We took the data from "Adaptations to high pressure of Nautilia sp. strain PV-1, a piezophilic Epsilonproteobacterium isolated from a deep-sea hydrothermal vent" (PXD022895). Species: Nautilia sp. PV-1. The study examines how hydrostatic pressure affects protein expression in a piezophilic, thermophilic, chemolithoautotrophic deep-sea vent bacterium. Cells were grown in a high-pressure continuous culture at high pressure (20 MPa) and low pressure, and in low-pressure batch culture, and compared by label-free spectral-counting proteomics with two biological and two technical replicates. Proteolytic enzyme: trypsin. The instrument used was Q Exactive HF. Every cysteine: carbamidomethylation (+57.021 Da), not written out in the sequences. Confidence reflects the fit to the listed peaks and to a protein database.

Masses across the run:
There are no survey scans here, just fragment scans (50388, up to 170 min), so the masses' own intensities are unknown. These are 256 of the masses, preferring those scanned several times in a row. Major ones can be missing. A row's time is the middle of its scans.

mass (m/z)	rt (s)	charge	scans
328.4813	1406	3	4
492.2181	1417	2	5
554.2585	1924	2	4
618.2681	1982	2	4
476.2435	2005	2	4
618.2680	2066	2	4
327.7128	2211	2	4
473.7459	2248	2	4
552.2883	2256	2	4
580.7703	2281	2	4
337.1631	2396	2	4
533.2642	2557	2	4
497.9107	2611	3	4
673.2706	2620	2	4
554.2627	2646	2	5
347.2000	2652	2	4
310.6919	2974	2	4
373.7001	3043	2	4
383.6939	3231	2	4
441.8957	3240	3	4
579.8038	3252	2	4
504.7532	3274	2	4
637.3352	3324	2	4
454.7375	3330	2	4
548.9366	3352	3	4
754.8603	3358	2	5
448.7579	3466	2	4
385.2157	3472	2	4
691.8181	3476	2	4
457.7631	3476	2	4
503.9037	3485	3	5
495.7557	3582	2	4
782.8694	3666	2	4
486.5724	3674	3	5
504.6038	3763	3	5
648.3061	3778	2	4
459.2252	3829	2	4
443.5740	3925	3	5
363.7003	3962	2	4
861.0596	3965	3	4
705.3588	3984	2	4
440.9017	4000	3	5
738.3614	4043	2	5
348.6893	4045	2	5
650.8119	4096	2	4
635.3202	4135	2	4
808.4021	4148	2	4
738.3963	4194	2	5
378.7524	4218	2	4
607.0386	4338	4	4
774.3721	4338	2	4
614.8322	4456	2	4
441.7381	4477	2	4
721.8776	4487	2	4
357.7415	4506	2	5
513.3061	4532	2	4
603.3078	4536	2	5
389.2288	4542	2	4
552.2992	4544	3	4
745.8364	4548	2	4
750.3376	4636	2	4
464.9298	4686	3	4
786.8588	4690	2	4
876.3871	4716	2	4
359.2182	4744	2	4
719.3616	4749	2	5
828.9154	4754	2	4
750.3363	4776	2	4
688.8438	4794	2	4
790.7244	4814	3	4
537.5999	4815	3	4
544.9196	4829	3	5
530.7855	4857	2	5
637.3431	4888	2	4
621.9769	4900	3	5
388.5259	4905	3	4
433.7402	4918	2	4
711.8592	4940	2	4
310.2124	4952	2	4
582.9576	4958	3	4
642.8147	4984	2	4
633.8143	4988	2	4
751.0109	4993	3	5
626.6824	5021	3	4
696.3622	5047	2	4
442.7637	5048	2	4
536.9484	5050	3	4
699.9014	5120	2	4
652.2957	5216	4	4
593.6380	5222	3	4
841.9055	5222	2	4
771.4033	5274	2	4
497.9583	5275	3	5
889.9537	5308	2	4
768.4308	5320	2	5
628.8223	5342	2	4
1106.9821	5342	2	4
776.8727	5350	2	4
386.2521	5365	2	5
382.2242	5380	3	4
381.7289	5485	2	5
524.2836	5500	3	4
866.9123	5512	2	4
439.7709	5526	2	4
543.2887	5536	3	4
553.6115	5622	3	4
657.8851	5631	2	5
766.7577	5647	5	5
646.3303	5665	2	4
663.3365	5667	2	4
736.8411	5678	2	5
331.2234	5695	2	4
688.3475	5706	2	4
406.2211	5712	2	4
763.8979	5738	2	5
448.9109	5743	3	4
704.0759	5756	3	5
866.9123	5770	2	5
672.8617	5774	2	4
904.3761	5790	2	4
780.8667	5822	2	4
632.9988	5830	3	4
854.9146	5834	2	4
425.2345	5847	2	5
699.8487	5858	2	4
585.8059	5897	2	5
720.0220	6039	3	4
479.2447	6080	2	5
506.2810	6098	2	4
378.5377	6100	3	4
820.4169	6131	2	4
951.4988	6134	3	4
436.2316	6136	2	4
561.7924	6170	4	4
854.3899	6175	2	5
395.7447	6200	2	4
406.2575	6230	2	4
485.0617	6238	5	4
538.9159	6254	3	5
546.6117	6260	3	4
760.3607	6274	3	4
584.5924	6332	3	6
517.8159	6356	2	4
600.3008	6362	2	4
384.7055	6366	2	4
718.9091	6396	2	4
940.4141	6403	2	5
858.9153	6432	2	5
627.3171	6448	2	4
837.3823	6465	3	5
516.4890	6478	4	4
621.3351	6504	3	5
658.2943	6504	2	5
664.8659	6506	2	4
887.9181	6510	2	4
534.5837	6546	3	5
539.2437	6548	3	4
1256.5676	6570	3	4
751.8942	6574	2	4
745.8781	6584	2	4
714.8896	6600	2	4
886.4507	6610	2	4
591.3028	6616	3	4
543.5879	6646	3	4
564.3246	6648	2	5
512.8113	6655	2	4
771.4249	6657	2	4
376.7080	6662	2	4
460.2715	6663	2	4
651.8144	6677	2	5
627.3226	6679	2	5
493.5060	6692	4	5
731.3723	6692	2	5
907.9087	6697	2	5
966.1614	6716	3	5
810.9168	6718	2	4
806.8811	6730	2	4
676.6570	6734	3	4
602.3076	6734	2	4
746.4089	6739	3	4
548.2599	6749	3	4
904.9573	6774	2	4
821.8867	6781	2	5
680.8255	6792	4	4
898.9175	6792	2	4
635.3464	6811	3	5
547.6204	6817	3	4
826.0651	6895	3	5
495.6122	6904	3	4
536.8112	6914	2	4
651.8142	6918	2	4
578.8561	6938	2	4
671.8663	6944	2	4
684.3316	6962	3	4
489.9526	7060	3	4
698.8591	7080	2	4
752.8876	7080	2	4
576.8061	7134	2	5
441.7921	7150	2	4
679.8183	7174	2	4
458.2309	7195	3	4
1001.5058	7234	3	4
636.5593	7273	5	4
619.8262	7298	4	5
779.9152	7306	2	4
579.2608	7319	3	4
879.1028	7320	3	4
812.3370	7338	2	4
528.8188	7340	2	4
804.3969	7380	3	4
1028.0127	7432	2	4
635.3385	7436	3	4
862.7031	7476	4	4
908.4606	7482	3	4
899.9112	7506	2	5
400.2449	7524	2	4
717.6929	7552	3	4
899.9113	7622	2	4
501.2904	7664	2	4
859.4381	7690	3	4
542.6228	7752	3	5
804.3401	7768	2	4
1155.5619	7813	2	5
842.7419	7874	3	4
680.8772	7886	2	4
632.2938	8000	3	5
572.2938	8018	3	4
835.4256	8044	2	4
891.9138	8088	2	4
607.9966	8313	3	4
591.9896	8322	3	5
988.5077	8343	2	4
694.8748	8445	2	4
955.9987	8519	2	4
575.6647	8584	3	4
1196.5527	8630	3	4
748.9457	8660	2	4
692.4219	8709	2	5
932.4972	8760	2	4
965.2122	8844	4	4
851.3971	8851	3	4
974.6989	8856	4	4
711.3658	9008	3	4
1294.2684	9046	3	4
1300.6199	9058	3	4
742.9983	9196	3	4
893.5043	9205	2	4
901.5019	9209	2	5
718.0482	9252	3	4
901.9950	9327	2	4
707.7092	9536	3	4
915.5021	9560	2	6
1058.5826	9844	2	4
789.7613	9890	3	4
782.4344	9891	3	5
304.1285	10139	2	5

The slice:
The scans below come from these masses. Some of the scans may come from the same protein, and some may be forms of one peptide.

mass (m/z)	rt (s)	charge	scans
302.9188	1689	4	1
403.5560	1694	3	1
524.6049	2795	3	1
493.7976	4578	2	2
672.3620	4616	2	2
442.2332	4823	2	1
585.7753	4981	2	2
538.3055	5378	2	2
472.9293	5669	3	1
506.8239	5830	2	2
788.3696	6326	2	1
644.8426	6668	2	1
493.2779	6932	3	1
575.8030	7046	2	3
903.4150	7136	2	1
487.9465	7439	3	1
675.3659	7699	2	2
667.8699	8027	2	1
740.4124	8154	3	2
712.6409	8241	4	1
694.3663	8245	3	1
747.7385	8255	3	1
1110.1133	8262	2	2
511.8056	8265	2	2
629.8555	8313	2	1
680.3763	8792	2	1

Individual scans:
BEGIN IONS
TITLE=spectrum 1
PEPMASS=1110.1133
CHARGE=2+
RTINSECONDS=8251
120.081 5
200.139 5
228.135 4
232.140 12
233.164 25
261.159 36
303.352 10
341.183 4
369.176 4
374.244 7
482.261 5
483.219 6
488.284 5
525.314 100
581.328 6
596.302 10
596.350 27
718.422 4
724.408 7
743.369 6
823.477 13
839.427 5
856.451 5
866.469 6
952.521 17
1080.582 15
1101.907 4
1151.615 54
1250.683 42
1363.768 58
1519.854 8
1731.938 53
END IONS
Labelled peaks:
| m/z | ion |
|---|---|
| 232.14 | y2 +GR |
| 525.31 | y5 +PPV |
| 596.35 | y6 +A |
| 724.41 | y7 +Q |
| 823.48 | y8 +V |
| 952.52 | y9 +E |
| 1080.58 | y10 +Q |
| 1151.62 | y11 +A |
| 1250.68 | y12 +V |
| 1363.77 | y13 +I |
| 1519.85 | y15 +GV |
| 1731.94 | y17 +PD |
| 866.47 | y17^2 |
| 261.16 | b2 +FL |
| 374.24 | b3 +I |
| 488.28 | b4 +N |
| 856.45 | b8 |
| 839.43 | b8-NH3 |
| 233.16 | a2 |
| 200.14 | int(IN-CO) |
| 228.14 | int(IN) |
| 369.18 | int(PDGV) |
| 482.26 | int(PDGVI) |
| 581.33 | int(PDGVIV) |
| 120.08 | immonium F |
Putative peptide: FLINPDGVIVAQEVQAPPVGR, confident, 99%
Source protein: Alkyl hydroperoxide reductase C (NAMH_0546, B9L8K4, Nautilia profundicola)

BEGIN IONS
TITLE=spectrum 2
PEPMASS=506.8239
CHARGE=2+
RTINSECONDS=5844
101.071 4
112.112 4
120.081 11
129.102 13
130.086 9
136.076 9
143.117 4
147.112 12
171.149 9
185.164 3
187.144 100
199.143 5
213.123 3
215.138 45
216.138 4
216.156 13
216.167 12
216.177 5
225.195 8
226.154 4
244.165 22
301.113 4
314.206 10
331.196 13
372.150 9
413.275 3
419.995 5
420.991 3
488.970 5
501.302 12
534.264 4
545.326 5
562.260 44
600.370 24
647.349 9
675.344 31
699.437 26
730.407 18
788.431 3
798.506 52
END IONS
Labelled peaks:
| m/z | ion |
|---|---|
| 147.11 | y1 +K |
| 244.17 | y2 +P |
| 331.20 | y3 +S |
| 501.30 | y5 +GL |
| 600.37 | y6 +V |
| 699.44 | y7 +V |
| 798.51 | y8 +V |
| 215.14 | b2 +TI |
| 314.21 | b3 +V |
| 413.28 | b4 +V |
| 129.10 | y1-H2O |
| 130.09 | y1-NH3 |
| 226.15 | y2-H2O |
| 187.14 | a2 |
| 171.15 | int(VV-CO) |
| 199.14 | int(VV) |
Putative peptide: TIVVVGLSPK, confident, 99%
Source protein: CoA-binding (NAMH_1093, B9LA33, Nautilia profundicola)

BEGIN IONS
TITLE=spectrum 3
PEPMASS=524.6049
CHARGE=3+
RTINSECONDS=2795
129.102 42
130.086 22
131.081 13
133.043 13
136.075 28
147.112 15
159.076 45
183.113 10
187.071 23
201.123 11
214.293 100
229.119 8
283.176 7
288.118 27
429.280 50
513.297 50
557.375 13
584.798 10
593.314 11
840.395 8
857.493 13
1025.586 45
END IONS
Labelled peaks:
| m/z | ion |
|---|---|
| 147.11 | y1 +K |
| 429.28 | y4 +PGK |
| 557.38 | y5 +K |
| 857.49 | y7 +NW |
| 1025.59 | y9 +PA |
| 513.30 | y9^2 |
| 593.31 | y10^2 +C |
| 159.08 | b2 +TG |
| 288.12 | b3 +E |
| 129.10 | y1-H2O |
| 130.09 | y1-NH3 |
| 584.80 | y10-NH3^2 |
| 131.08 | a2 |
| 187.07 | int(GE) |
| 201.12 | int(EV-CO) |
| 229.12 | int(EV) |
| 283.18 | int(KPG) |
| 133.04 | immonium C(cam) |
Putative peptide: TGEVCPANWKPGKK, confident, 99%
Source protein: Alkyl hydroperoxide reductase C (NAMH_0546, B9L8K4, Nautilia profundicola)

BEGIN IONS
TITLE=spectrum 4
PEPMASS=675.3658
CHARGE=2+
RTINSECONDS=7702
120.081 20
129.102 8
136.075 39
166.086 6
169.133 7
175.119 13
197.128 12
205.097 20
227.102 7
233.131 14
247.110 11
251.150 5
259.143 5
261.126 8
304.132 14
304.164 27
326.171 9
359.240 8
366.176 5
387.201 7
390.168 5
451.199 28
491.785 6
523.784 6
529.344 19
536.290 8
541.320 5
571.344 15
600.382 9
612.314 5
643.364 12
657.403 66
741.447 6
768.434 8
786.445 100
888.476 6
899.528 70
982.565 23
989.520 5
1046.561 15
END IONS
Labelled peaks:
| m/z | ion |
|---|---|
| 175.12 | y1 +R |
| 359.24 | y3 +AL |
| 529.34 | y5 +GL |
| 600.38 | y6 +A |
| 657.40 | y7 +G |
| 786.45 | y8 +E |
| 899.53 | y9 +I |
| 1046.56 | y10 +M(+15.99) |
| 523.78 | y10^2 |
| 205.10 | b2 +FG |
| 304.16 | b3 +V |
| 451.20 | b4 +M(+15.99) |
| 768.43 | y8-H2O |
| 982.57 | y10-CH4SO |
| 491.79 | y10-CH4SO^2 |
| 387.20 | b4-CH4SO |
| 643.36 | precursor-CH4SO^2 |
| 233.13 | int(M(+15.99)I-CO) |
| 247.11 | int(VM(+15.99)) |
| 261.13 | int(M(+15.99)I) |
| 304.13 | int(GVM(+15.99)) |
| 390.17 | int(M(+15.99)IE) |
| 120.08 | immonium F |
Putative peptide: FGVM(+15.99)IEGAGLALR, confident, 99%
Source protein: Alkyl hydroperoxide reductase C (NAMH_0546, B9L8K4, Nautilia profundicola)

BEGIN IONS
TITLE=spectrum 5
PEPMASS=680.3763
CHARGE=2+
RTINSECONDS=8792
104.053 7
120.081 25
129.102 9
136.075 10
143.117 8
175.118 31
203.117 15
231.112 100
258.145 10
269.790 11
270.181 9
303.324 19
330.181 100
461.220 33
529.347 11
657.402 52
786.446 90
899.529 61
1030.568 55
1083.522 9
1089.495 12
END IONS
Relative to scan 4, this peptide measures about 10.02 Da heavier. The peaks in common include that scan's y1, y5, y7, y8 and y9. Shifted by that mass: that scan's b4 to 461.22.
Labelled peaks:
| m/z | ion |
|---|---|
| 175.12 | y1 +R |
| 529.35 | y5 |
| 657.40 | y7 +GA |
| 786.45 | y8 +E |
| 899.53 | y9 +I |
| 1030.57 | y10 +M |
| 231.11 | b2 +(+26.02)-FG |
| 330.18 | b3 +V |
| 461.22 | b4 +M |
| 203.12 | a2 |
| 104.05 | immonium M |
| 120.08 | immonium F |
Putative peptide: (+26.02)-FGVMIEGAGLALR, fairly confident, 90%
Source protein: Alkyl hydroperoxide reductase C (NAMH_0546, B9L8K4, Nautilia profundicola)

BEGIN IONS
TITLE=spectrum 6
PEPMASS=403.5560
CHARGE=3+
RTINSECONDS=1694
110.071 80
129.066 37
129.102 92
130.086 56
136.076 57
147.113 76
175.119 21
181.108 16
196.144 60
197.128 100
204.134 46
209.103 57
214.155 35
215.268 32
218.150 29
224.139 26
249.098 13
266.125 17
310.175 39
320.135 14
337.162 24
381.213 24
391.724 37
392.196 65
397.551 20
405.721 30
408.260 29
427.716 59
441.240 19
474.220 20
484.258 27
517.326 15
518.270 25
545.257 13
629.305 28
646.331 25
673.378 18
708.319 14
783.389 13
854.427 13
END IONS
Labelled peaks:
| m/z | ion |
|---|---|
| 147.11 | y1 +K |
| 310.18 | y2 +Y |
| 381.21 | y3 +A |
| 518.27 | y4 +H |
| 646.33 | y5 +Q |
| 783.39 | y6 +H |
| 392.20 | y6^2 |
| 854.43 | y7 +A |
| 427.72 | y7^2 |
| 484.26 | y8^2 +I |
| 129.10 | y1-H2O |
| 130.09 | y1-NH3 |
| 629.31 | y5-NH3 |
| 224.14 | b2-H2O |
| 408.26 | b4-H2O |
| 673.38 | b6-H2O |
| 405.72 | b7-H2O^2 |
| 441.24 | b8-H2O^2 |
| 214.16 | a2 |
| 397.55 | precursor-H2O^3 |
| 181.11 | int(AH-CO) |
| 209.10 | int(AH) |
| 266.13 | int(HQ) |
| 337.16 | int(AHQ) |
| 474.22 | int(AHQH) |
| 110.07 | immonium H |
| 136.08 | immonium Y |
Putative peptide: QIIAHQHAYK, confident, 99%
Source protein: Alkyl hydroperoxide reductase C (NAMH_0546, B9L8K4, Nautilia profundicola)

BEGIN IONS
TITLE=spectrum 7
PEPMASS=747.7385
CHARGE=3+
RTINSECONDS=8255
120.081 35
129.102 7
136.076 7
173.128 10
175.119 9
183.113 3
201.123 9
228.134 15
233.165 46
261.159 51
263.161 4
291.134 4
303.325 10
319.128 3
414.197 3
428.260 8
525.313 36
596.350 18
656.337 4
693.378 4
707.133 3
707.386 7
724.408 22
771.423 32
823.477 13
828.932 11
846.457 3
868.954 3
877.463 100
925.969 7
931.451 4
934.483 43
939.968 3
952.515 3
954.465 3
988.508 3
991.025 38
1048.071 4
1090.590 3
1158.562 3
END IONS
Against scan 1, this peptide measures about 21.98 Da heavier. Recurring here: scan 1's b2, y5, y6, y7 and y8. Shifted by that mass, divided by the ion's charge: scan 1's y17^2 to 877.46.
Labelled peaks:
| m/z | ion |
|---|---|
| 175.12 | y1 +R |
| 428.26 | y4 +PVG |
| 525.31 | y5 +P |
| 263.16 | y5^2 |
| 596.35 | y6 +A |
| 724.41 | y7 +Q |
| 823.48 | y8 +V |
| 693.38 | y13^2 |
| 771.42 | y15^2 +GV |
| 828.93 | y16^2 +D |
| 877.46 | y17^2 +P |
| 934.48 | y18^2 +N |
| 991.03 | y19^2 +I |
| 261.16 | b2 +FL |
| 707.39 | y7-NH3 |
| 868.95 | y17-NH3^2 |
| 925.97 | y18-NH3^2 |
| 952.52 | b9-NH3 |
| 233.17 | a2 |
| 228.13 | int(IN) |
| 120.08 | immonium F |
Putative peptide: FLINPDGVIVAQEVQAPPVGR, carrying a sodium ion in place of a proton (+21.982 Da) at an undetermined site, fairly confident, 90%
Source protein: Alkyl hydroperoxide reductase C (NAMH_0546, B9L8K4, Nautilia profundicola)

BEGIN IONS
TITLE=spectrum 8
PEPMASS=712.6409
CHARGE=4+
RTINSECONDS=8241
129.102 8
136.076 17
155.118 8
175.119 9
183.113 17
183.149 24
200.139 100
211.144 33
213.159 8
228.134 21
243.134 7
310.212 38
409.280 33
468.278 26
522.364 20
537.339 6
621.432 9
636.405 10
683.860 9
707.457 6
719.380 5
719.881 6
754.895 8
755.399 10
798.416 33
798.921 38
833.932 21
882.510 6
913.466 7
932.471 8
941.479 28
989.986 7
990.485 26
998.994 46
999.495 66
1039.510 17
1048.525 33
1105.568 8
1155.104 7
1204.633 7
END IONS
Labelled peaks: -
Putative peptide: no confident match

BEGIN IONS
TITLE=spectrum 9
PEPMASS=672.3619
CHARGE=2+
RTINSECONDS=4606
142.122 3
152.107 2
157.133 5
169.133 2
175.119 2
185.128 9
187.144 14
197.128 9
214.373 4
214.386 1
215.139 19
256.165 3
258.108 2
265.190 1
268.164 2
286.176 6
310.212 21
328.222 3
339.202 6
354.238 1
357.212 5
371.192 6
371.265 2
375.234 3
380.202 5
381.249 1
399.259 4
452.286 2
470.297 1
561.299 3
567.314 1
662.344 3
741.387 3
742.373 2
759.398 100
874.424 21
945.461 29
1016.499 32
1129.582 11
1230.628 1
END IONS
Labelled peaks: -
Putative peptide: no peptide assigned

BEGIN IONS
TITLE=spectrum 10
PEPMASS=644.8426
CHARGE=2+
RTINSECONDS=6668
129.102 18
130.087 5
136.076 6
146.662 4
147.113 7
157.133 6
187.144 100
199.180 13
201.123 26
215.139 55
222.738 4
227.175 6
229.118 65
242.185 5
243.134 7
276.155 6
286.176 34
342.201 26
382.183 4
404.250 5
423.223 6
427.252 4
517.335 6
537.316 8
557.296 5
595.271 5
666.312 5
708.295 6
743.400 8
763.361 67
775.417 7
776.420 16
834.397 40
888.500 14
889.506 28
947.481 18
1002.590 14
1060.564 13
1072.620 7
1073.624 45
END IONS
Labelled peaks:
| m/z | ion |
|---|---|
| 147.11 | y1 +K |
| 276.16 | y2 +E |
| 423.22 | y3 +F |
| 595.27 | y5 +GD |
| 666.31 | y6 +A |
| 763.36 | y7 +P |
| 382.18 | y7^2 |
| 834.40 | y8 +A |
| 947.48 | y9 +L |
| 1060.56 | y10 +L |
| 229.12 | b2 +VE |
| 342.20 | b3 +L |
| 129.10 | y1-H2O |
| 130.09 | y1-NH3 |
| 201.12 | a2 |
| 199.18 | int(LL-CO) |
| 215.14 | int(EL-CO) |
| 227.18 | int(LL) |
| 243.13 | int(EL) |
| 427.25 | int(ELLA) |
Putative peptide: VELLAPAGDFEK, confident, 99%
Source protein: Peptidase, U32 family (NAMH_1462, B9L666, Nautilia profundicola)

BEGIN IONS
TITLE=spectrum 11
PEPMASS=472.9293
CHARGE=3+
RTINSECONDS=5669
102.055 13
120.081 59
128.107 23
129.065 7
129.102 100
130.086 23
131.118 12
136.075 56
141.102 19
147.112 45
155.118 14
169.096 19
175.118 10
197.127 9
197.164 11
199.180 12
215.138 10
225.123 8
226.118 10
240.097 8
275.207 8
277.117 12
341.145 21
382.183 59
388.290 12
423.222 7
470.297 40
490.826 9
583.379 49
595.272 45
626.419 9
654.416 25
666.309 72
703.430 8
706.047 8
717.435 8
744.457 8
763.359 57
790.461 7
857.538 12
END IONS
Compared with scan 10, this peptide measures about 128.10 Da heavier. Recurring here: that scan's y1, y3, y5, y6, y7 and y7^2. Shifted by that mass: scan 10's b3 to 470.30 (b4 here).
Labelled peaks:
| m/z | ion |
|---|---|
| 147.11 | y1 +K |
| 423.22 | y3 +FE |
| 595.27 | y5 +GD |
| 666.31 | y6 +A |
| 763.36 | y7 +P |
| 382.18 | y7^2 |
| 470.30 | b4 |
| 583.38 | b5 +L |
| 654.42 | b6 +A |
| 129.10 | y1-H2O |
| 130.09 | y1-NH3 |
| 626.42 | a6 |
| 129.07 | int(AG) |
| 141.10 | int(AP-CO) |
| 169.10 | int(AP) |
| 226.12 | int(PAG) |
| 277.12 | int(FE) |
| 341.15 | int(PAGD) |
| 102.06 | immonium E |
| 120.08 | immonium F |
Putative peptide: KVELLAPAGDFEK, confident, 99%
Source protein: Peptidase, U32 family (NAMH_1462, B9L666, Nautilia profundicola)

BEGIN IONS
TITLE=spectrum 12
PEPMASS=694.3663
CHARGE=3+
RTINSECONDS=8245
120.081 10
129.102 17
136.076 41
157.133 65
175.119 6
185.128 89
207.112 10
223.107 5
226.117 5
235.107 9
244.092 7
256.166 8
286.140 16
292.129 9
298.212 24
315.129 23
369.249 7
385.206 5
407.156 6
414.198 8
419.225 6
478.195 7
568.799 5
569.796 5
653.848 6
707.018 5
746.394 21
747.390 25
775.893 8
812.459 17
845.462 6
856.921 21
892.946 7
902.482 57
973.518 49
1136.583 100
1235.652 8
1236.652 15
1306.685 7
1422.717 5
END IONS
Labelled peaks:
| m/z | ion |
|---|---|
| 175.12 | y1 +R |
| 746.39 | y6 |
| 845.46 | y7 +V |
| 902.48 | y8 +G |
| 973.52 | y9 +A |
| 1136.58 | y10 +Y |
| 568.80 | y10^2 |
| 1235.65 | y11 +V |
| 1306.69 | y12 +A |
| 653.85 | y12^2 |
| 856.92 | y16^2 |
| 185.13 | b2 +IA |
| 298.21 | b3 +I |
| 369.25 | b4 +A |
| 1422.72 | b15 |
| 157.13 | a2 |
| 207.11 | int(AY-CO) |
| 235.11 | int(AY) |
| 244.09 | int(GAD) |
| 256.17 | int(AIA) |
| 286.14 | int(DAV) |
| 292.13 | int(AYG) |
| 315.13 | int(GADA) |
| 407.16 | int(YGAD) |
| 419.23 | int(AIAY) |
| 120.08 | immonium F |
| 136.08 | immonium Y |
Putative peptide: IAIAYGADAVYAGVSHFSLR, confident, 99%
Source protein: Peptidase, U32 family (NAMH_1462, B9L666, Nautilia profundicola)

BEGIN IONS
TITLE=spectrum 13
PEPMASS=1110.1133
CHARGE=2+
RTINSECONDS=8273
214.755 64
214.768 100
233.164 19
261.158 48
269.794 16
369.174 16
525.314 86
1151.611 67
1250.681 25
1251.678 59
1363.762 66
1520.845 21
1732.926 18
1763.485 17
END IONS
Same precursor as scan 1 and at about the same time. Shared peaks include that scan's b2, y5, y11, y12 and y13.
Labelled peaks:
| m/z | ion |
|---|---|
| 525.31 | y5 |
| 1151.61 | y11 |
| 1250.68 | y12 +V |
| 1363.76 | y13 +I |
| 261.16 | b2 +FL |
| 233.16 | a2 |
| 369.17 | int(PDGV) |
Putative peptide: FLINPDGVIVAQEVQAPPVGR, fairly confident, 90%
Source protein: Alkyl hydroperoxide reductase C (NAMH_0546, B9L8K4, Nautilia profundicola)

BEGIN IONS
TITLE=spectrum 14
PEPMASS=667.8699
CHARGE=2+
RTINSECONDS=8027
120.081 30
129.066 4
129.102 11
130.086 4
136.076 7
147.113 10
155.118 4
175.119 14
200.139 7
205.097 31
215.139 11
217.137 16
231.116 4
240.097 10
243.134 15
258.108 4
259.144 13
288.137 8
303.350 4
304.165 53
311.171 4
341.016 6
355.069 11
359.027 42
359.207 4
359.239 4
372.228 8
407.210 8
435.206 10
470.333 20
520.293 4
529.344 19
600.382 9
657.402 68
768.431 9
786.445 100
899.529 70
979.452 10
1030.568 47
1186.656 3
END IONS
Labelled peaks:
| m/z | ion |
|---|---|
| 175.12 | y1 +R |
| 359.24 | y3 +AL |
| 529.34 | y5 +GL |
| 600.38 | y6 +A |
| 657.40 | y7 +G |
| 786.45 | y8 +E |
| 899.53 | y9 +I |
| 1030.57 | y10 +M |
| 1186.66 | y12 +GV |
| 205.10 | b2 +FG |
| 304.17 | b3 +V |
| 435.21 | b4 +M |
| 768.43 | y8-H2O |
| 407.21 | a4 |
| 129.07 | int(GA) |
| 215.14 | int(IE-CO) |
| 231.12 | int(VM) |
| 240.10 | int(EGA-H2O) |
| 243.13 | int(IE) |
| 258.11 | int(EGA) |
| 288.14 | int(GVM) |
| 120.08 | immonium F |
Putative peptide: FGVMIEGAGLALR isolated at M+1, confident, 99%
Source protein: Alkyl hydroperoxide reductase C (NAMH_0546, B9L8K4, Nautilia profundicola)

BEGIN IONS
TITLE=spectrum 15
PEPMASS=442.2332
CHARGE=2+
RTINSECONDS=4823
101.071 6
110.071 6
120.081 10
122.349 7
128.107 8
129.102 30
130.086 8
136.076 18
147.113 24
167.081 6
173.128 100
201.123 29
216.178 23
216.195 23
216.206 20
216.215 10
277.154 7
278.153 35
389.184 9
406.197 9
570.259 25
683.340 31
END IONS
Labelled peaks:
| m/z | ion |
|---|---|
| 147.11 | y1 +K |
| 278.15 | y2 +M |
| 570.26 | y4 +YE |
| 683.34 | y5 +L |
| 201.12 | b2 +SL |
| 129.10 | y1-H2O |
| 130.09 | y1-NH3 |
| 389.18 | y3-H2O |
| 173.13 | a2 |
| 277.15 | int(LY) |
| 406.20 | int(LYE) |
| 136.08 | immonium Y |
Putative peptide: SLLYEMK, leaning, 75%
Source protein: Ribosomal protein uS12 methylthiotransferase RimO (rimO, B9L5Z1, Nautilia profundicola), if the peptide is right

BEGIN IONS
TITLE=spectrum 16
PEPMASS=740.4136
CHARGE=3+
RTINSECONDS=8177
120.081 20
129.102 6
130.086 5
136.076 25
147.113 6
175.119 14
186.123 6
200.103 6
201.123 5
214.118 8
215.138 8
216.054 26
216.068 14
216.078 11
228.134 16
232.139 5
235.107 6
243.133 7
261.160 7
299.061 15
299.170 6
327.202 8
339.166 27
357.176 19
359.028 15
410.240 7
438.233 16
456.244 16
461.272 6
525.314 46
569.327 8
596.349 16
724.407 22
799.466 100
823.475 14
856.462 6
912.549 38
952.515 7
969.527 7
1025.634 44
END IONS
The same neutral mass as scan 1, in a different charge state. Recurring here: that scan's b2, b8, y2, y5, y6, y7, y8 and y9.
Labelled peaks:
| m/z | ion |
|---|---|
| 175.12 | y1 +R |
| 232.14 | y2 +G |
| 525.31 | y5 +PPV |
| 596.35 | y6 +A |
| 724.41 | y7 +Q |
| 823.48 | y8 +V |
| 952.52 | y9 +E |
| 261.16 | b2 +FL |
| 856.46 | b8 |
| 969.53 | b9 +I |
| 299.17 | int(VAQ) |
| 339.17 | int(QEV-H2O) |
| 357.18 | int(QEV) |
| 120.08 | immonium F |
Putative peptide: FLINPDGVIVAQEVQAPPVGR, confident, 99%
Source protein: Alkyl hydroperoxide reductase C (NAMH_0546, B9L8K4, Nautilia profundicola)

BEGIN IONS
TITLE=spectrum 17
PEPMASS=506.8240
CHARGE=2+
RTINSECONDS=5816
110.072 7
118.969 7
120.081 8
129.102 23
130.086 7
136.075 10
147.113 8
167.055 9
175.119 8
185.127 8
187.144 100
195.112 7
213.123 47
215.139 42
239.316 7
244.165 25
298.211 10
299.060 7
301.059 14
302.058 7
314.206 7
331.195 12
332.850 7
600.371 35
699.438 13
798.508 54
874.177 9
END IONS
The same precursor as scan 2 and at about the same time. Shared peaks include scan 2's b2, b3, y1, y2, y3, y6, y7 and y8.
Labelled peaks:
| m/z | ion |
|---|---|
| 147.11 | y1 +K |
| 244.17 | y2 +P |
| 331.20 | y3 +S |
| 600.37 | y6 +VGL |
| 699.44 | y7 +V |
| 798.51 | y8 +V |
| 215.14 | b2 +TI |
| 314.21 | b3 +V |
| 129.10 | y1-H2O |
| 130.09 | y1-NH3 |
| 187.14 | a2 |
| 298.21 | int(VVV) |
Putative peptide: TIVVVGLSPK, confident, 99%
Source protein: CoA-binding (NAMH_1093, B9LA33, Nautilia profundicola)

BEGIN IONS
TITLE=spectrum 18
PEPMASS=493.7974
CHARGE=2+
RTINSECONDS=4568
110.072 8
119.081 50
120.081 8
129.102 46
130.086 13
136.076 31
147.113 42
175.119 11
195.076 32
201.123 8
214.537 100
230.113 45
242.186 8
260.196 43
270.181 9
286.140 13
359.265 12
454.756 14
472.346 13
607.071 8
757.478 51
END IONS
Labelled peaks:
| m/z | ion |
|---|---|
| 147.11 | y1 +K |
| 260.20 | y2 +L |
| 359.27 | y3 +V |
| 472.35 | y4 +L |
| 757.48 | y7 +EGV |
| 230.11 | b2 +TQ |
| 129.10 | y1-H2O |
| 130.09 | y1-NH3 |
| 242.19 | y2-H2O |
| 270.18 | int(GVL) |
| 286.14 | int(EGV) |
Putative peptide: TQEGVLVLK, confident, 99%
Source protein: Alkyl hydroperoxide reductase C (NAMH_0546, B9L8K4, Nautilia profundicola)

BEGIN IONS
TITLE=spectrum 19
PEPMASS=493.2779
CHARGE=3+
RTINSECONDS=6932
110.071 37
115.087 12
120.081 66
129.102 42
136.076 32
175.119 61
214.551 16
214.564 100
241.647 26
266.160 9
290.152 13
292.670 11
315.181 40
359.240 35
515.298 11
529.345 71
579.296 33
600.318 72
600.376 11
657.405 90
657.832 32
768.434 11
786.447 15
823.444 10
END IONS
Against scan 4, this peptide measures about 128.09 Da heavier. The peaks in common include that scan's y1, y3, y5, y7 and y8. Moved by the same mass: scan 4's b4 to 579.30 (b5 here).
Labelled peaks:
| m/z | ion |
|---|---|
| 175.12 | y1 +R |
| 359.24 | y3 +AL |
| 529.35 | y5 +GL |
| 657.41 | y7 +GA |
| 786.45 | y8 +E |
| 579.30 | b5 |
| 290.15 | b5^2 |
| 768.43 | y8-H2O |
| 315.18 | b3-H2O |
| 515.30 | b5-CH4SO |
| 120.08 | immonium F |
Putative peptide: KFGVM(+15.99)IEGAGLALR, confident, 99%
Source protein: Alkyl hydroperoxide reductase C (NAMH_0546, B9L8K4, Nautilia profundicola)

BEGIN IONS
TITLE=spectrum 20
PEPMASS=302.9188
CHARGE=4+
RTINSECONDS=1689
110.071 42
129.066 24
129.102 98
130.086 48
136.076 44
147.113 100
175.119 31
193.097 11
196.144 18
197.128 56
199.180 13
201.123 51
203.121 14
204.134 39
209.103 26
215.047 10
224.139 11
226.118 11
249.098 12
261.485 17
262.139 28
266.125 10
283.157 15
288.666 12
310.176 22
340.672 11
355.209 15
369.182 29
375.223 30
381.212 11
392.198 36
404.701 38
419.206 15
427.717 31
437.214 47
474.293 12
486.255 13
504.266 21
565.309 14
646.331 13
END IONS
The same neutral mass as scan 6, in a different charge state and at about the same time. Shared peaks include that scan's y1, y2, y3, y5, y6^2 and y7^2.
Labelled peaks:
| m/z | ion |
|---|---|
| 147.11 | y1 +K |
| 310.18 | y2 +Y |
| 381.21 | y3 +A |
| 646.33 | y5 +QH |
| 392.20 | y6^2 +H |
| 427.72 | y7^2 +A |
| 129.10 | y1-H2O |
| 130.09 | y1-NH3 |
| 419.21 | y7-NH3^2 |
| 224.14 | b2-H2O |
| 110.07 | immonium H |
| 136.08 | immonium Y |
Putative peptide: QIIAHQHAYK, confident, 99%
Source protein: Alkyl hydroperoxide reductase C (NAMH_0546, B9L8K4, Nautilia profundicola)

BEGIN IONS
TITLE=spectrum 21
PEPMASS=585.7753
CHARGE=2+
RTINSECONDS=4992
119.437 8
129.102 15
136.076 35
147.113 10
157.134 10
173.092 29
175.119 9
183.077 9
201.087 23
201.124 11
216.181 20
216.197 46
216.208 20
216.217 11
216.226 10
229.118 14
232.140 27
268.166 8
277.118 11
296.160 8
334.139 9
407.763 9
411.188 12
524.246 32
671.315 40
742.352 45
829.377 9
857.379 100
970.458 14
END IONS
Labelled peaks:
| m/z | ion |
|---|---|
| 175.12 | y1 +R |
| 232.14 | y2 +G |
| 524.25 | y4 +YE |
| 671.32 | y5 +F |
| 742.35 | y6 +A |
| 857.38 | y7 +D |
| 970.46 | y8 +I |
| 201.09 | b2 +EA |
| 183.08 | b2-H2O |
| 296.16 | b3-H2O |
| 411.19 | b4-H2O |
| 173.09 | a2 |
| 201.12 | int(ID-CO) |
| 229.12 | int(ID) |
| 334.14 | int(DAF) |
| 136.08 | immonium Y |
Putative peptide: EAIDAFYEGR, confident, 99%
Source protein: Peptidase, U32 family (NAMH_1462, B9L666, Nautilia profundicola)

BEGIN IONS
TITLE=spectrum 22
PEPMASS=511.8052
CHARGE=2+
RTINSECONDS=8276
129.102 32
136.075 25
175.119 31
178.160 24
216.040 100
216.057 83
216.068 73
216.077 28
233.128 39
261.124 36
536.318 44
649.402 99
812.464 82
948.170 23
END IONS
Labelled peaks:
| m/z | ion |
|---|---|
| 175.12 | y1 +R |
| 536.32 | y4 +TFL |
| 649.40 | y5 +L |
| 812.46 | y6 +Y |
| 136.08 | immonium Y |
Putative peptide: LPYLTFLR, fairly confident, 95%
Source protein: Peptidase, U32 family (NAMH_1462, B9L666, Nautilia profundicola)

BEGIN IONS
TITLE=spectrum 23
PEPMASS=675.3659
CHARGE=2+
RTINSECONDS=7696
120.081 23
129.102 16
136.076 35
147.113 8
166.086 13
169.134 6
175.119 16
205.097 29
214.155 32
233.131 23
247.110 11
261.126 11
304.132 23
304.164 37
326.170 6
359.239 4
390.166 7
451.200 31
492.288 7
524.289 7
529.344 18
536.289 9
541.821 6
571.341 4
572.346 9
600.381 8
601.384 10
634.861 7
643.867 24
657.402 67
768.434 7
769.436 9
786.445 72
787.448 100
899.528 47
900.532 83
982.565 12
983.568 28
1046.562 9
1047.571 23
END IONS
The same precursor as scan 4 and at about the same time. Recurring here: that scan's y1, y3, y5, y6, y7, y8, y9 and y10.
Labelled peaks:
| m/z | ion |
|---|---|
| 175.12 | y1 +R |
| 359.24 | y3 +AL |
| 529.34 | y5 +GL |
| 600.38 | y6 +A |
| 657.40 | y7 +G |
| 786.45 | y8 +E |
| 899.53 | y9 +I |
| 1046.56 | y10 +M(+15.99) |
| 205.10 | b2 +FG |
| 304.16 | b3 +V |
| 451.20 | b4 +M(+15.99) |
| 768.43 | y8-H2O |
| 982.57 | y10-CH4SO |
| 233.13 | int(M(+15.99)I-CO) |
| 247.11 | int(VM(+15.99)) |
| 261.13 | int(M(+15.99)I) |
| 304.13 | int(GVM(+15.99)) |
| 390.17 | int(M(+15.99)IE) |
| 120.08 | immonium F |
Putative peptide: FGVM(+15.99)IEGAGLALR, confident, 99%
Source protein: Alkyl hydroperoxide reductase C (NAMH_0546, B9L8K4, Nautilia profundicola)

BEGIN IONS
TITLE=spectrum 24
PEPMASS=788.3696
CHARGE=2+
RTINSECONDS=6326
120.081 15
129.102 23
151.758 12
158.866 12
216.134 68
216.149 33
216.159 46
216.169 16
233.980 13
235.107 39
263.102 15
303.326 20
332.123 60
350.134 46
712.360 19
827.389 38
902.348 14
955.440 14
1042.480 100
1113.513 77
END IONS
Labelled peaks:
| m/z | ion |
|---|---|
| 712.36 | y6 |
| 827.39 | y7 +D |
| 955.44 | y8 +Q |
| 1042.48 | y9 +S |
| 1113.51 | y10 +A |
| 263.10 | b2 +DF |
| 350.13 | b3 +S |
| 332.12 | b3-H2O |
| 235.11 | a2 |
| 120.08 | immonium F |
Putative peptide: DFSLASQDSSSYLR, confident, 99%
Source protein: Ribosomal protein uS12 methylthiotransferase RimO (rimO, B9L5Z1, Nautilia profundicola)

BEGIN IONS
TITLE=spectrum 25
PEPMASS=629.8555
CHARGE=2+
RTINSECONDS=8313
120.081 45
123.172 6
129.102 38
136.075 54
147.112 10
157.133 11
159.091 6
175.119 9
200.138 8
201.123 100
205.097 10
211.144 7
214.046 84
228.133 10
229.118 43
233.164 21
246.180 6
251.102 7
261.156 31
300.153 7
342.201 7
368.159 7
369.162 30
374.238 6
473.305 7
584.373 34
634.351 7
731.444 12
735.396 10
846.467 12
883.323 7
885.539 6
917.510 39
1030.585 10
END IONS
Labelled peaks:
| m/z | ion |
|---|---|
| 147.11 | y1 +K |
| 261.16 | y2 +N |
| 374.24 | y3 +I |
| 584.37 | y5 +PL |
| 731.44 | y6 +F |
| 846.47 | y7 +D |
| 917.51 | y8 +A |
| 1030.59 | y9 +I |
| 229.12 | b2 +DI |
| 342.20 | b3 +I |
| 129.10 | y1-H2O |
| 201.12 | a2 |
| 200.14 | int(IN-CO) |
| 211.14 | int(PL) |
| 228.13 | int(IN) |
| 300.15 | int(IAD) |
| 120.08 | immonium F |
Putative peptide: DIIADFPLINK, confident, 99%
Source protein: Hydrogenase-3, subunit E (NAMH_0750, B9L945, Nautilia profundicola)

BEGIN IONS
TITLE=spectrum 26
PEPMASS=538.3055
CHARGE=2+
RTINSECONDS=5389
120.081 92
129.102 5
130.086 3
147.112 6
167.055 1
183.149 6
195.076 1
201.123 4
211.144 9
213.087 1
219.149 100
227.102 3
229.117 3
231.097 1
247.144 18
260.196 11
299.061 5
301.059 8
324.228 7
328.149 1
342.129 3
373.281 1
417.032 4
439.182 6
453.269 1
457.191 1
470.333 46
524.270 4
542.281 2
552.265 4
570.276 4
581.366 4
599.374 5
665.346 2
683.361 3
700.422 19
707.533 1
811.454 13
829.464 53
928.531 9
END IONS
Labelled peaks:
| m/z | ion |
|---|---|
| 147.11 | y1 +K |
| 260.20 | y2 +L |
| 373.28 | y3 +L |
| 470.33 | y4 +P |
| 599.37 | y5 +E |
| 700.42 | y6 +T |
| 829.46 | y7 +E |
| 928.53 | y8 +V |
| 247.14 | b2 +FV |
| 129.10 | y1-H2O |
| 130.09 | y1-NH3 |
| 581.37 | y5-H2O |
| 811.45 | y7-H2O |
| 219.15 | a2 |
| 183.15 | int(PL-CO) |
| 201.12 | int(VE-CO) |
| 211.14 | int(PL) |
| 213.09 | int(ET-H2O) |
| 227.10 | int(EP) |
| 229.12 | int(VE) |
| 231.10 | int(ET) |
| 324.23 | int(PLL) |
| 328.15 | int(TEP) |
| 453.27 | int(EPLL) |
| 457.19 | int(ETEP) |
| 120.08 | immonium F |
Putative peptide: FVETEPLLK, confident, 99%
Source protein: Alkyl hydroperoxide reductase C (NAMH_0546, B9L8K4, Nautilia profundicola)

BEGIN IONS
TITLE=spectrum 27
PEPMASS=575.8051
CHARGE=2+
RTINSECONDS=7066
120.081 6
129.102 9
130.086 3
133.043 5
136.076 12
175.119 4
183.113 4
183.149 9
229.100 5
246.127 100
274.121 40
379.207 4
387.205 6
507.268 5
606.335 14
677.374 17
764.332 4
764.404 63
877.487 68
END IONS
Labelled peaks:
| m/z | ion |
|---|---|
| 175.12 | y1 +R |
| 379.21 | y3 +FG |
| 507.27 | y4 +Q |
| 606.34 | y5 +V |
| 677.37 | y6 +A |
| 764.40 | y7 +S |
| 877.49 | y8 +L |
| 274.12 | b2 +CL |
| 387.21 | b3 +L |
| 133.04 | a1 |
| 246.13 | a2 |
| 120.08 | immonium F |
Putative peptide: CLLSAVQFGR, confident, 99%
Source protein: Peptidase, U32 family (NAMH_1462, B9L666, Nautilia profundicola)

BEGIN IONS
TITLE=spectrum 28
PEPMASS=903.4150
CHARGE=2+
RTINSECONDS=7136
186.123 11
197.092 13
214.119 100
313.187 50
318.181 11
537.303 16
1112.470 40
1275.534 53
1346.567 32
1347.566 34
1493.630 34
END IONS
Labelled peaks:
| m/z | ion |
|---|---|
| 537.30 | y5 |
| 1112.47 | y10 |
| 1275.53 | y11 +Y |
| 1346.57 | y12 +A |
| 1493.63 | y13 +F |
| 214.12 | b2 +VN |
| 313.19 | b3 +V |
| 197.09 | b2-NH3 |
| 186.12 | a2 |
| 318.18 | int(VFA) |
| 1347.57 | y12 M+1 |
Putative peptide: VNVFAYSDEEDTAAFK, fairly confident, 90%
Source protein: Ribosomal protein uS12 methylthiotransferase RimO (rimO, B9L5Z1, Nautilia profundicola)

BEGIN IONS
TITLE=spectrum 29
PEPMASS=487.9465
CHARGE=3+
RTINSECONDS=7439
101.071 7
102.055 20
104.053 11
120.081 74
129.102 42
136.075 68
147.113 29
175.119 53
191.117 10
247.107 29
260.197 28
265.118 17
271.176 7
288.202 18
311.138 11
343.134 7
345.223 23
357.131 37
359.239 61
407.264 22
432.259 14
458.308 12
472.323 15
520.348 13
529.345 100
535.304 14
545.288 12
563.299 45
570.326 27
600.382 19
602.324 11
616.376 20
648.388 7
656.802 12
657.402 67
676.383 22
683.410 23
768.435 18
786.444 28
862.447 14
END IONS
Relative to scan 19, this peptide measures about 15.99 Da lighter. Recurring here: that scan's y1, y3, y5, y7 and y8. Shifted by that mass: that scan's b5 to 563.30.
Labelled peaks:
| m/z | ion |
|---|---|
| 175.12 | y1 +R |
| 288.20 | y2 +L |
| 359.24 | y3 +A |
| 472.32 | y4 +L |
| 529.35 | y5 +G |
| 600.38 | y6 +A |
| 657.40 | y7 +G |
| 786.44 | y8 +E |
| 432.26 | b4 |
| 563.30 | b5 +M |
| 676.38 | b6 +I |
| 862.45 | b8 +EG |
| 271.18 | y2-NH3 |
| 768.44 | y8-H2O |
| 545.29 | b5-H2O |
| 535.30 | a5 |
| 648.39 | a6 |
| 102.06 | immonium E |
| 104.05 | immonium M |
| 120.08 | immonium F |
Putative peptide: KFGVMIEGAGLALR, confident, 99%
Source protein: Alkyl hydroperoxide reductase C (NAMH_0546, B9L8K4, Nautilia profundicola)

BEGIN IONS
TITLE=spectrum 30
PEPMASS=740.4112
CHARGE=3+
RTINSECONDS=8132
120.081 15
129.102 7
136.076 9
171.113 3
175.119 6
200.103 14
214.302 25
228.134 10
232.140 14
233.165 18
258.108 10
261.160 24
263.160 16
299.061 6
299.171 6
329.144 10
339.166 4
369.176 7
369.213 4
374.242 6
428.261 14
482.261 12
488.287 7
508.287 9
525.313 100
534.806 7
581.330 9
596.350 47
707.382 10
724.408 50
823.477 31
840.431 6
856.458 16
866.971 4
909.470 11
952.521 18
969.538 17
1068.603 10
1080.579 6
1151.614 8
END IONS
Same neutral mass as scan 1, at another charge, but 2 min earlier. The peaks in common include scan 1's y2, y5, y6, y7, y8, y9, y10 and y11.
Labelled peaks:
| m/z | ion |
|---|---|
| 175.12 | y1 +R |
| 232.14 | y2 +G |
| 428.26 | y4 +PV |
| 525.31 | y5 +P |
| 263.16 | y5^2 |
| 596.35 | y6 +A |
| 724.41 | y7 +Q |
| 823.48 | y8 +V |
| 952.52 | y9 +E |
| 1080.58 | y10 +Q |
| 1151.61 | y11 +A |
| 261.16 | b2 +FL |
| 374.24 | b3 +I |
| 488.29 | b4 +N |
| 856.46 | b8 |
| 969.54 | b9 +I |
| 1068.60 | b10 +V |
| 508.29 | y5-NH3 |
| 707.38 | y7-NH3 |
| 233.17 | a2 |
| 171.11 | int(VA) |
| 200.10 | int(AQ) |
| 228.13 | int(IN) |
| 258.11 | int(QE) |
| 299.17 | int(VAQ) |
| 329.14 | int(AQE) |
| 369.18 | int(PDGV) |
| 482.26 | int(PDGVI) |
| 581.33 | int(PDGVIV) |
| 120.08 | immonium F |
Putative peptide: FLINPDGVIVAQEVQAPPVGR, confident, 99%
Source protein: Alkyl hydroperoxide reductase C (NAMH_0546, B9L8K4, Nautilia profundicola)

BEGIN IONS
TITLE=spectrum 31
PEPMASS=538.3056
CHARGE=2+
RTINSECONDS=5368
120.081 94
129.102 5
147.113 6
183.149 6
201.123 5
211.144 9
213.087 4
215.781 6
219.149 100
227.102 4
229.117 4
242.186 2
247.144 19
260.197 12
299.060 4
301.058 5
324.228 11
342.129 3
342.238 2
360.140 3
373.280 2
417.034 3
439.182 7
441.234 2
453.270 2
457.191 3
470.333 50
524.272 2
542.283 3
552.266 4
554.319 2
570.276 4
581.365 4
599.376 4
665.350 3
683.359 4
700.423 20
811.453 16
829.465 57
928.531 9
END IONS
The same precursor as scan 26 and at about the same time. The peaks in common include that scan's y1, y2, y3, y4, y5, y6, y7 and y8.
Labelled peaks:
| m/z | ion |
|---|---|
| 147.11 | y1 +K |
| 260.20 | y2 +L |
| 373.28 | y3 +L |
| 470.33 | y4 +P |
| 599.38 | y5 +E |
| 700.42 | y6 +T |
| 829.47 | y7 +E |
| 928.53 | y8 +V |
| 247.14 | b2 +FV |
| 129.10 | y1-H2O |
| 242.19 | y2-H2O |
| 581.37 | y5-H2O |
| 811.45 | y7-H2O |
| 219.15 | a2 |
| 183.15 | int(PL-CO) |
| 201.12 | int(VE-CO) |
| 211.14 | int(PL) |
| 227.10 | int(EP) |
| 229.12 | int(VE) |
| 324.23 | int(PLL) |
| 342.13 | int(ETE-H2O) |
| 360.14 | int(ETE) |
| 441.23 | int(TEPL) |
| 453.27 | int(EPLL) |
| 457.19 | int(ETEP) |
| 120.08 | immonium F |
Putative peptide: FVETEPLLK, confident, 99%
Source protein: Alkyl hydroperoxide reductase C (NAMH_0546, B9L8K4, Nautilia profundicola)

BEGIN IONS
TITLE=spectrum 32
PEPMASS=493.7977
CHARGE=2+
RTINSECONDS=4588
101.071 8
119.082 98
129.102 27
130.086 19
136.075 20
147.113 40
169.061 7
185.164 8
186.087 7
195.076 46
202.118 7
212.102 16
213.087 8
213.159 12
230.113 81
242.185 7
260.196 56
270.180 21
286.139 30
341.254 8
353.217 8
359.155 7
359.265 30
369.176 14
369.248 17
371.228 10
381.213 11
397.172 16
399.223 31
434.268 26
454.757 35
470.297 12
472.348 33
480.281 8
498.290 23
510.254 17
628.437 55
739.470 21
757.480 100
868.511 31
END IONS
The same precursor as scan 18 and at about the same time. Recurring here: that scan's b2, y1, y2, y3, y4 and y7.
Labelled peaks:
| m/z | ion |
|---|---|
| 147.11 | y1 +K |
| 260.20 | y2 +L |
| 359.27 | y3 +V |
| 472.35 | y4 +L |
| 628.44 | y6 +GV |
| 757.48 | y7 +E |
| 230.11 | b2 +TQ |
| 359.16 | b3 +E |
| 129.10 | y1-H2O |
| 130.09 | y1-NH3 |
| 242.19 | y2-H2O |
| 341.25 | y3-H2O |
| 739.47 | y7-H2O |
| 868.51 | y8-NH3 |
| 434.27 | y8-H2O^2 |
| 212.10 | b2-H2O |
| 213.09 | b2-NH3 |
| 202.12 | a2 |
| 185.16 | int(VL-CO) |
| 213.16 | int(VL) |
| 270.18 | int(GVL) |
| 286.14 | int(EGV) |
| 369.25 | int(GVLV) |
| 399.22 | int(EGVL) |
| 101.07 | immonium Q |
Putative peptide: TQEGVLVLK, confident, 99%
Source protein: Alkyl hydroperoxide reductase C (NAMH_0546, B9L8K4, Nautilia profundicola)

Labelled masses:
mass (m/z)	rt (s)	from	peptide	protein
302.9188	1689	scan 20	QIIAHQHAYK	Alkyl hydroperoxide reductase C (B9L8K4)
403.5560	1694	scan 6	QIIAHQHAYK	Alkyl hydroperoxide reductase C (B9L8K4)
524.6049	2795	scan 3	TGEVCPANWKPGKK	Alkyl hydroperoxide reductase C (B9L8K4)
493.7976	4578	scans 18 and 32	TQEGVLVLK	Alkyl hydroperoxide reductase C (B9L8K4)
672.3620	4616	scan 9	unknown	-
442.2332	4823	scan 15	SLLYEMK (uncertain)	rimO, if the peptide is right
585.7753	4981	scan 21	EAIDAFYEGR	Peptidase, U32 family (B9L666)
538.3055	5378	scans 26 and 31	FVETEPLLK	Alkyl hydroperoxide reductase C (B9L8K4)
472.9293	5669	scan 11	KVELLAPAGDFEK	Peptidase, U32 family (B9L666)
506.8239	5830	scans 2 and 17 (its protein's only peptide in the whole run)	TIVVVGLSPK	CoA-binding (B9LA33) (rests on one peptide)
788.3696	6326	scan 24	DFSLASQDSSSYLR	rimO
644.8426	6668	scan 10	VELLAPAGDFEK	Peptidase, U32 family (B9L666)
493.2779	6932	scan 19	KFGVM(+15.99)IEGAGLALR	Alkyl hydroperoxide reductase C (B9L8K4)
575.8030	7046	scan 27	CLLSAVQFGR	Peptidase, U32 family (B9L666)
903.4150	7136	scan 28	VNVFAYSDEEDTAAFK	rimO
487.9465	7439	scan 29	KFGVMIEGAGLALR	Alkyl hydroperoxide reductase C (B9L8K4)
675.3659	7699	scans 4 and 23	FGVM(+15.99)IEGAGLALR	Alkyl hydroperoxide reductase C (B9L8K4)
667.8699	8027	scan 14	FGVMIEGAGLALR isolated at M+1	Alkyl hydroperoxide reductase C (B9L8K4)
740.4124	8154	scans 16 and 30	FLINPDGVIVAQEVQAPPVGR	Alkyl hydroperoxide reductase C (B9L8K4)
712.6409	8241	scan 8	unknown	-
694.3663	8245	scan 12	IAIAYGADAVYAGVSHFSLR	Peptidase, U32 family (B9L666)
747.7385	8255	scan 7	FLINPDGVIVAQEVQAPPVGR with a sodium ion in place of a proton (+21.982 Da) (unlocalised)	Alkyl hydroperoxide reductase C (B9L8K4)
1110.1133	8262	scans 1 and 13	FLINPDGVIVAQEVQAPPVGR	Alkyl hydroperoxide reductase C (B9L8K4)
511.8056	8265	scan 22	LPYLTFLR	Peptidase, U32 family (B9L666)
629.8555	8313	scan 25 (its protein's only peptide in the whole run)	DIIADFPLINK	Hydrogenase-3, subunit E (B9L945) (rests on one peptide)
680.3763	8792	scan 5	(+26.02)-FGVMIEGAGLALR	Alkyl hydroperoxide reductase C (B9L8K4)

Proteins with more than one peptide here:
- Scans 1, 3, 4, 5, 6, 7, 13, 14, 16, 18, 19, 20, 23, 26, 29, 30, 31 and 32: 7 peptides of Alkyl hydroperoxide reductase C (NAMH_0546, B9L8K4, Nautilia profundicola). These scans cover residues 29-37, 115-123, 140-153, 156-176 and 184-207 of its 250 residues.
- Scans 10, 11, 12, 21, 22 and 27: 6 peptides of Peptidase, U32 family (NAMH_1462, B9L666, Nautilia profundicola). These scans cover residues 3-15, 18-37, 178-187, 272-281 and 411-418 of its 428 residues.
- Scans 24 and 28: 2 peptides of Ribosomal protein uS12 methylthiotransferase RimO (rimO, B9L5Z1, Nautilia profundicola). These scans cover residues 184-197 and 317-332 of its 432 residues. Scan 15 may belong here too.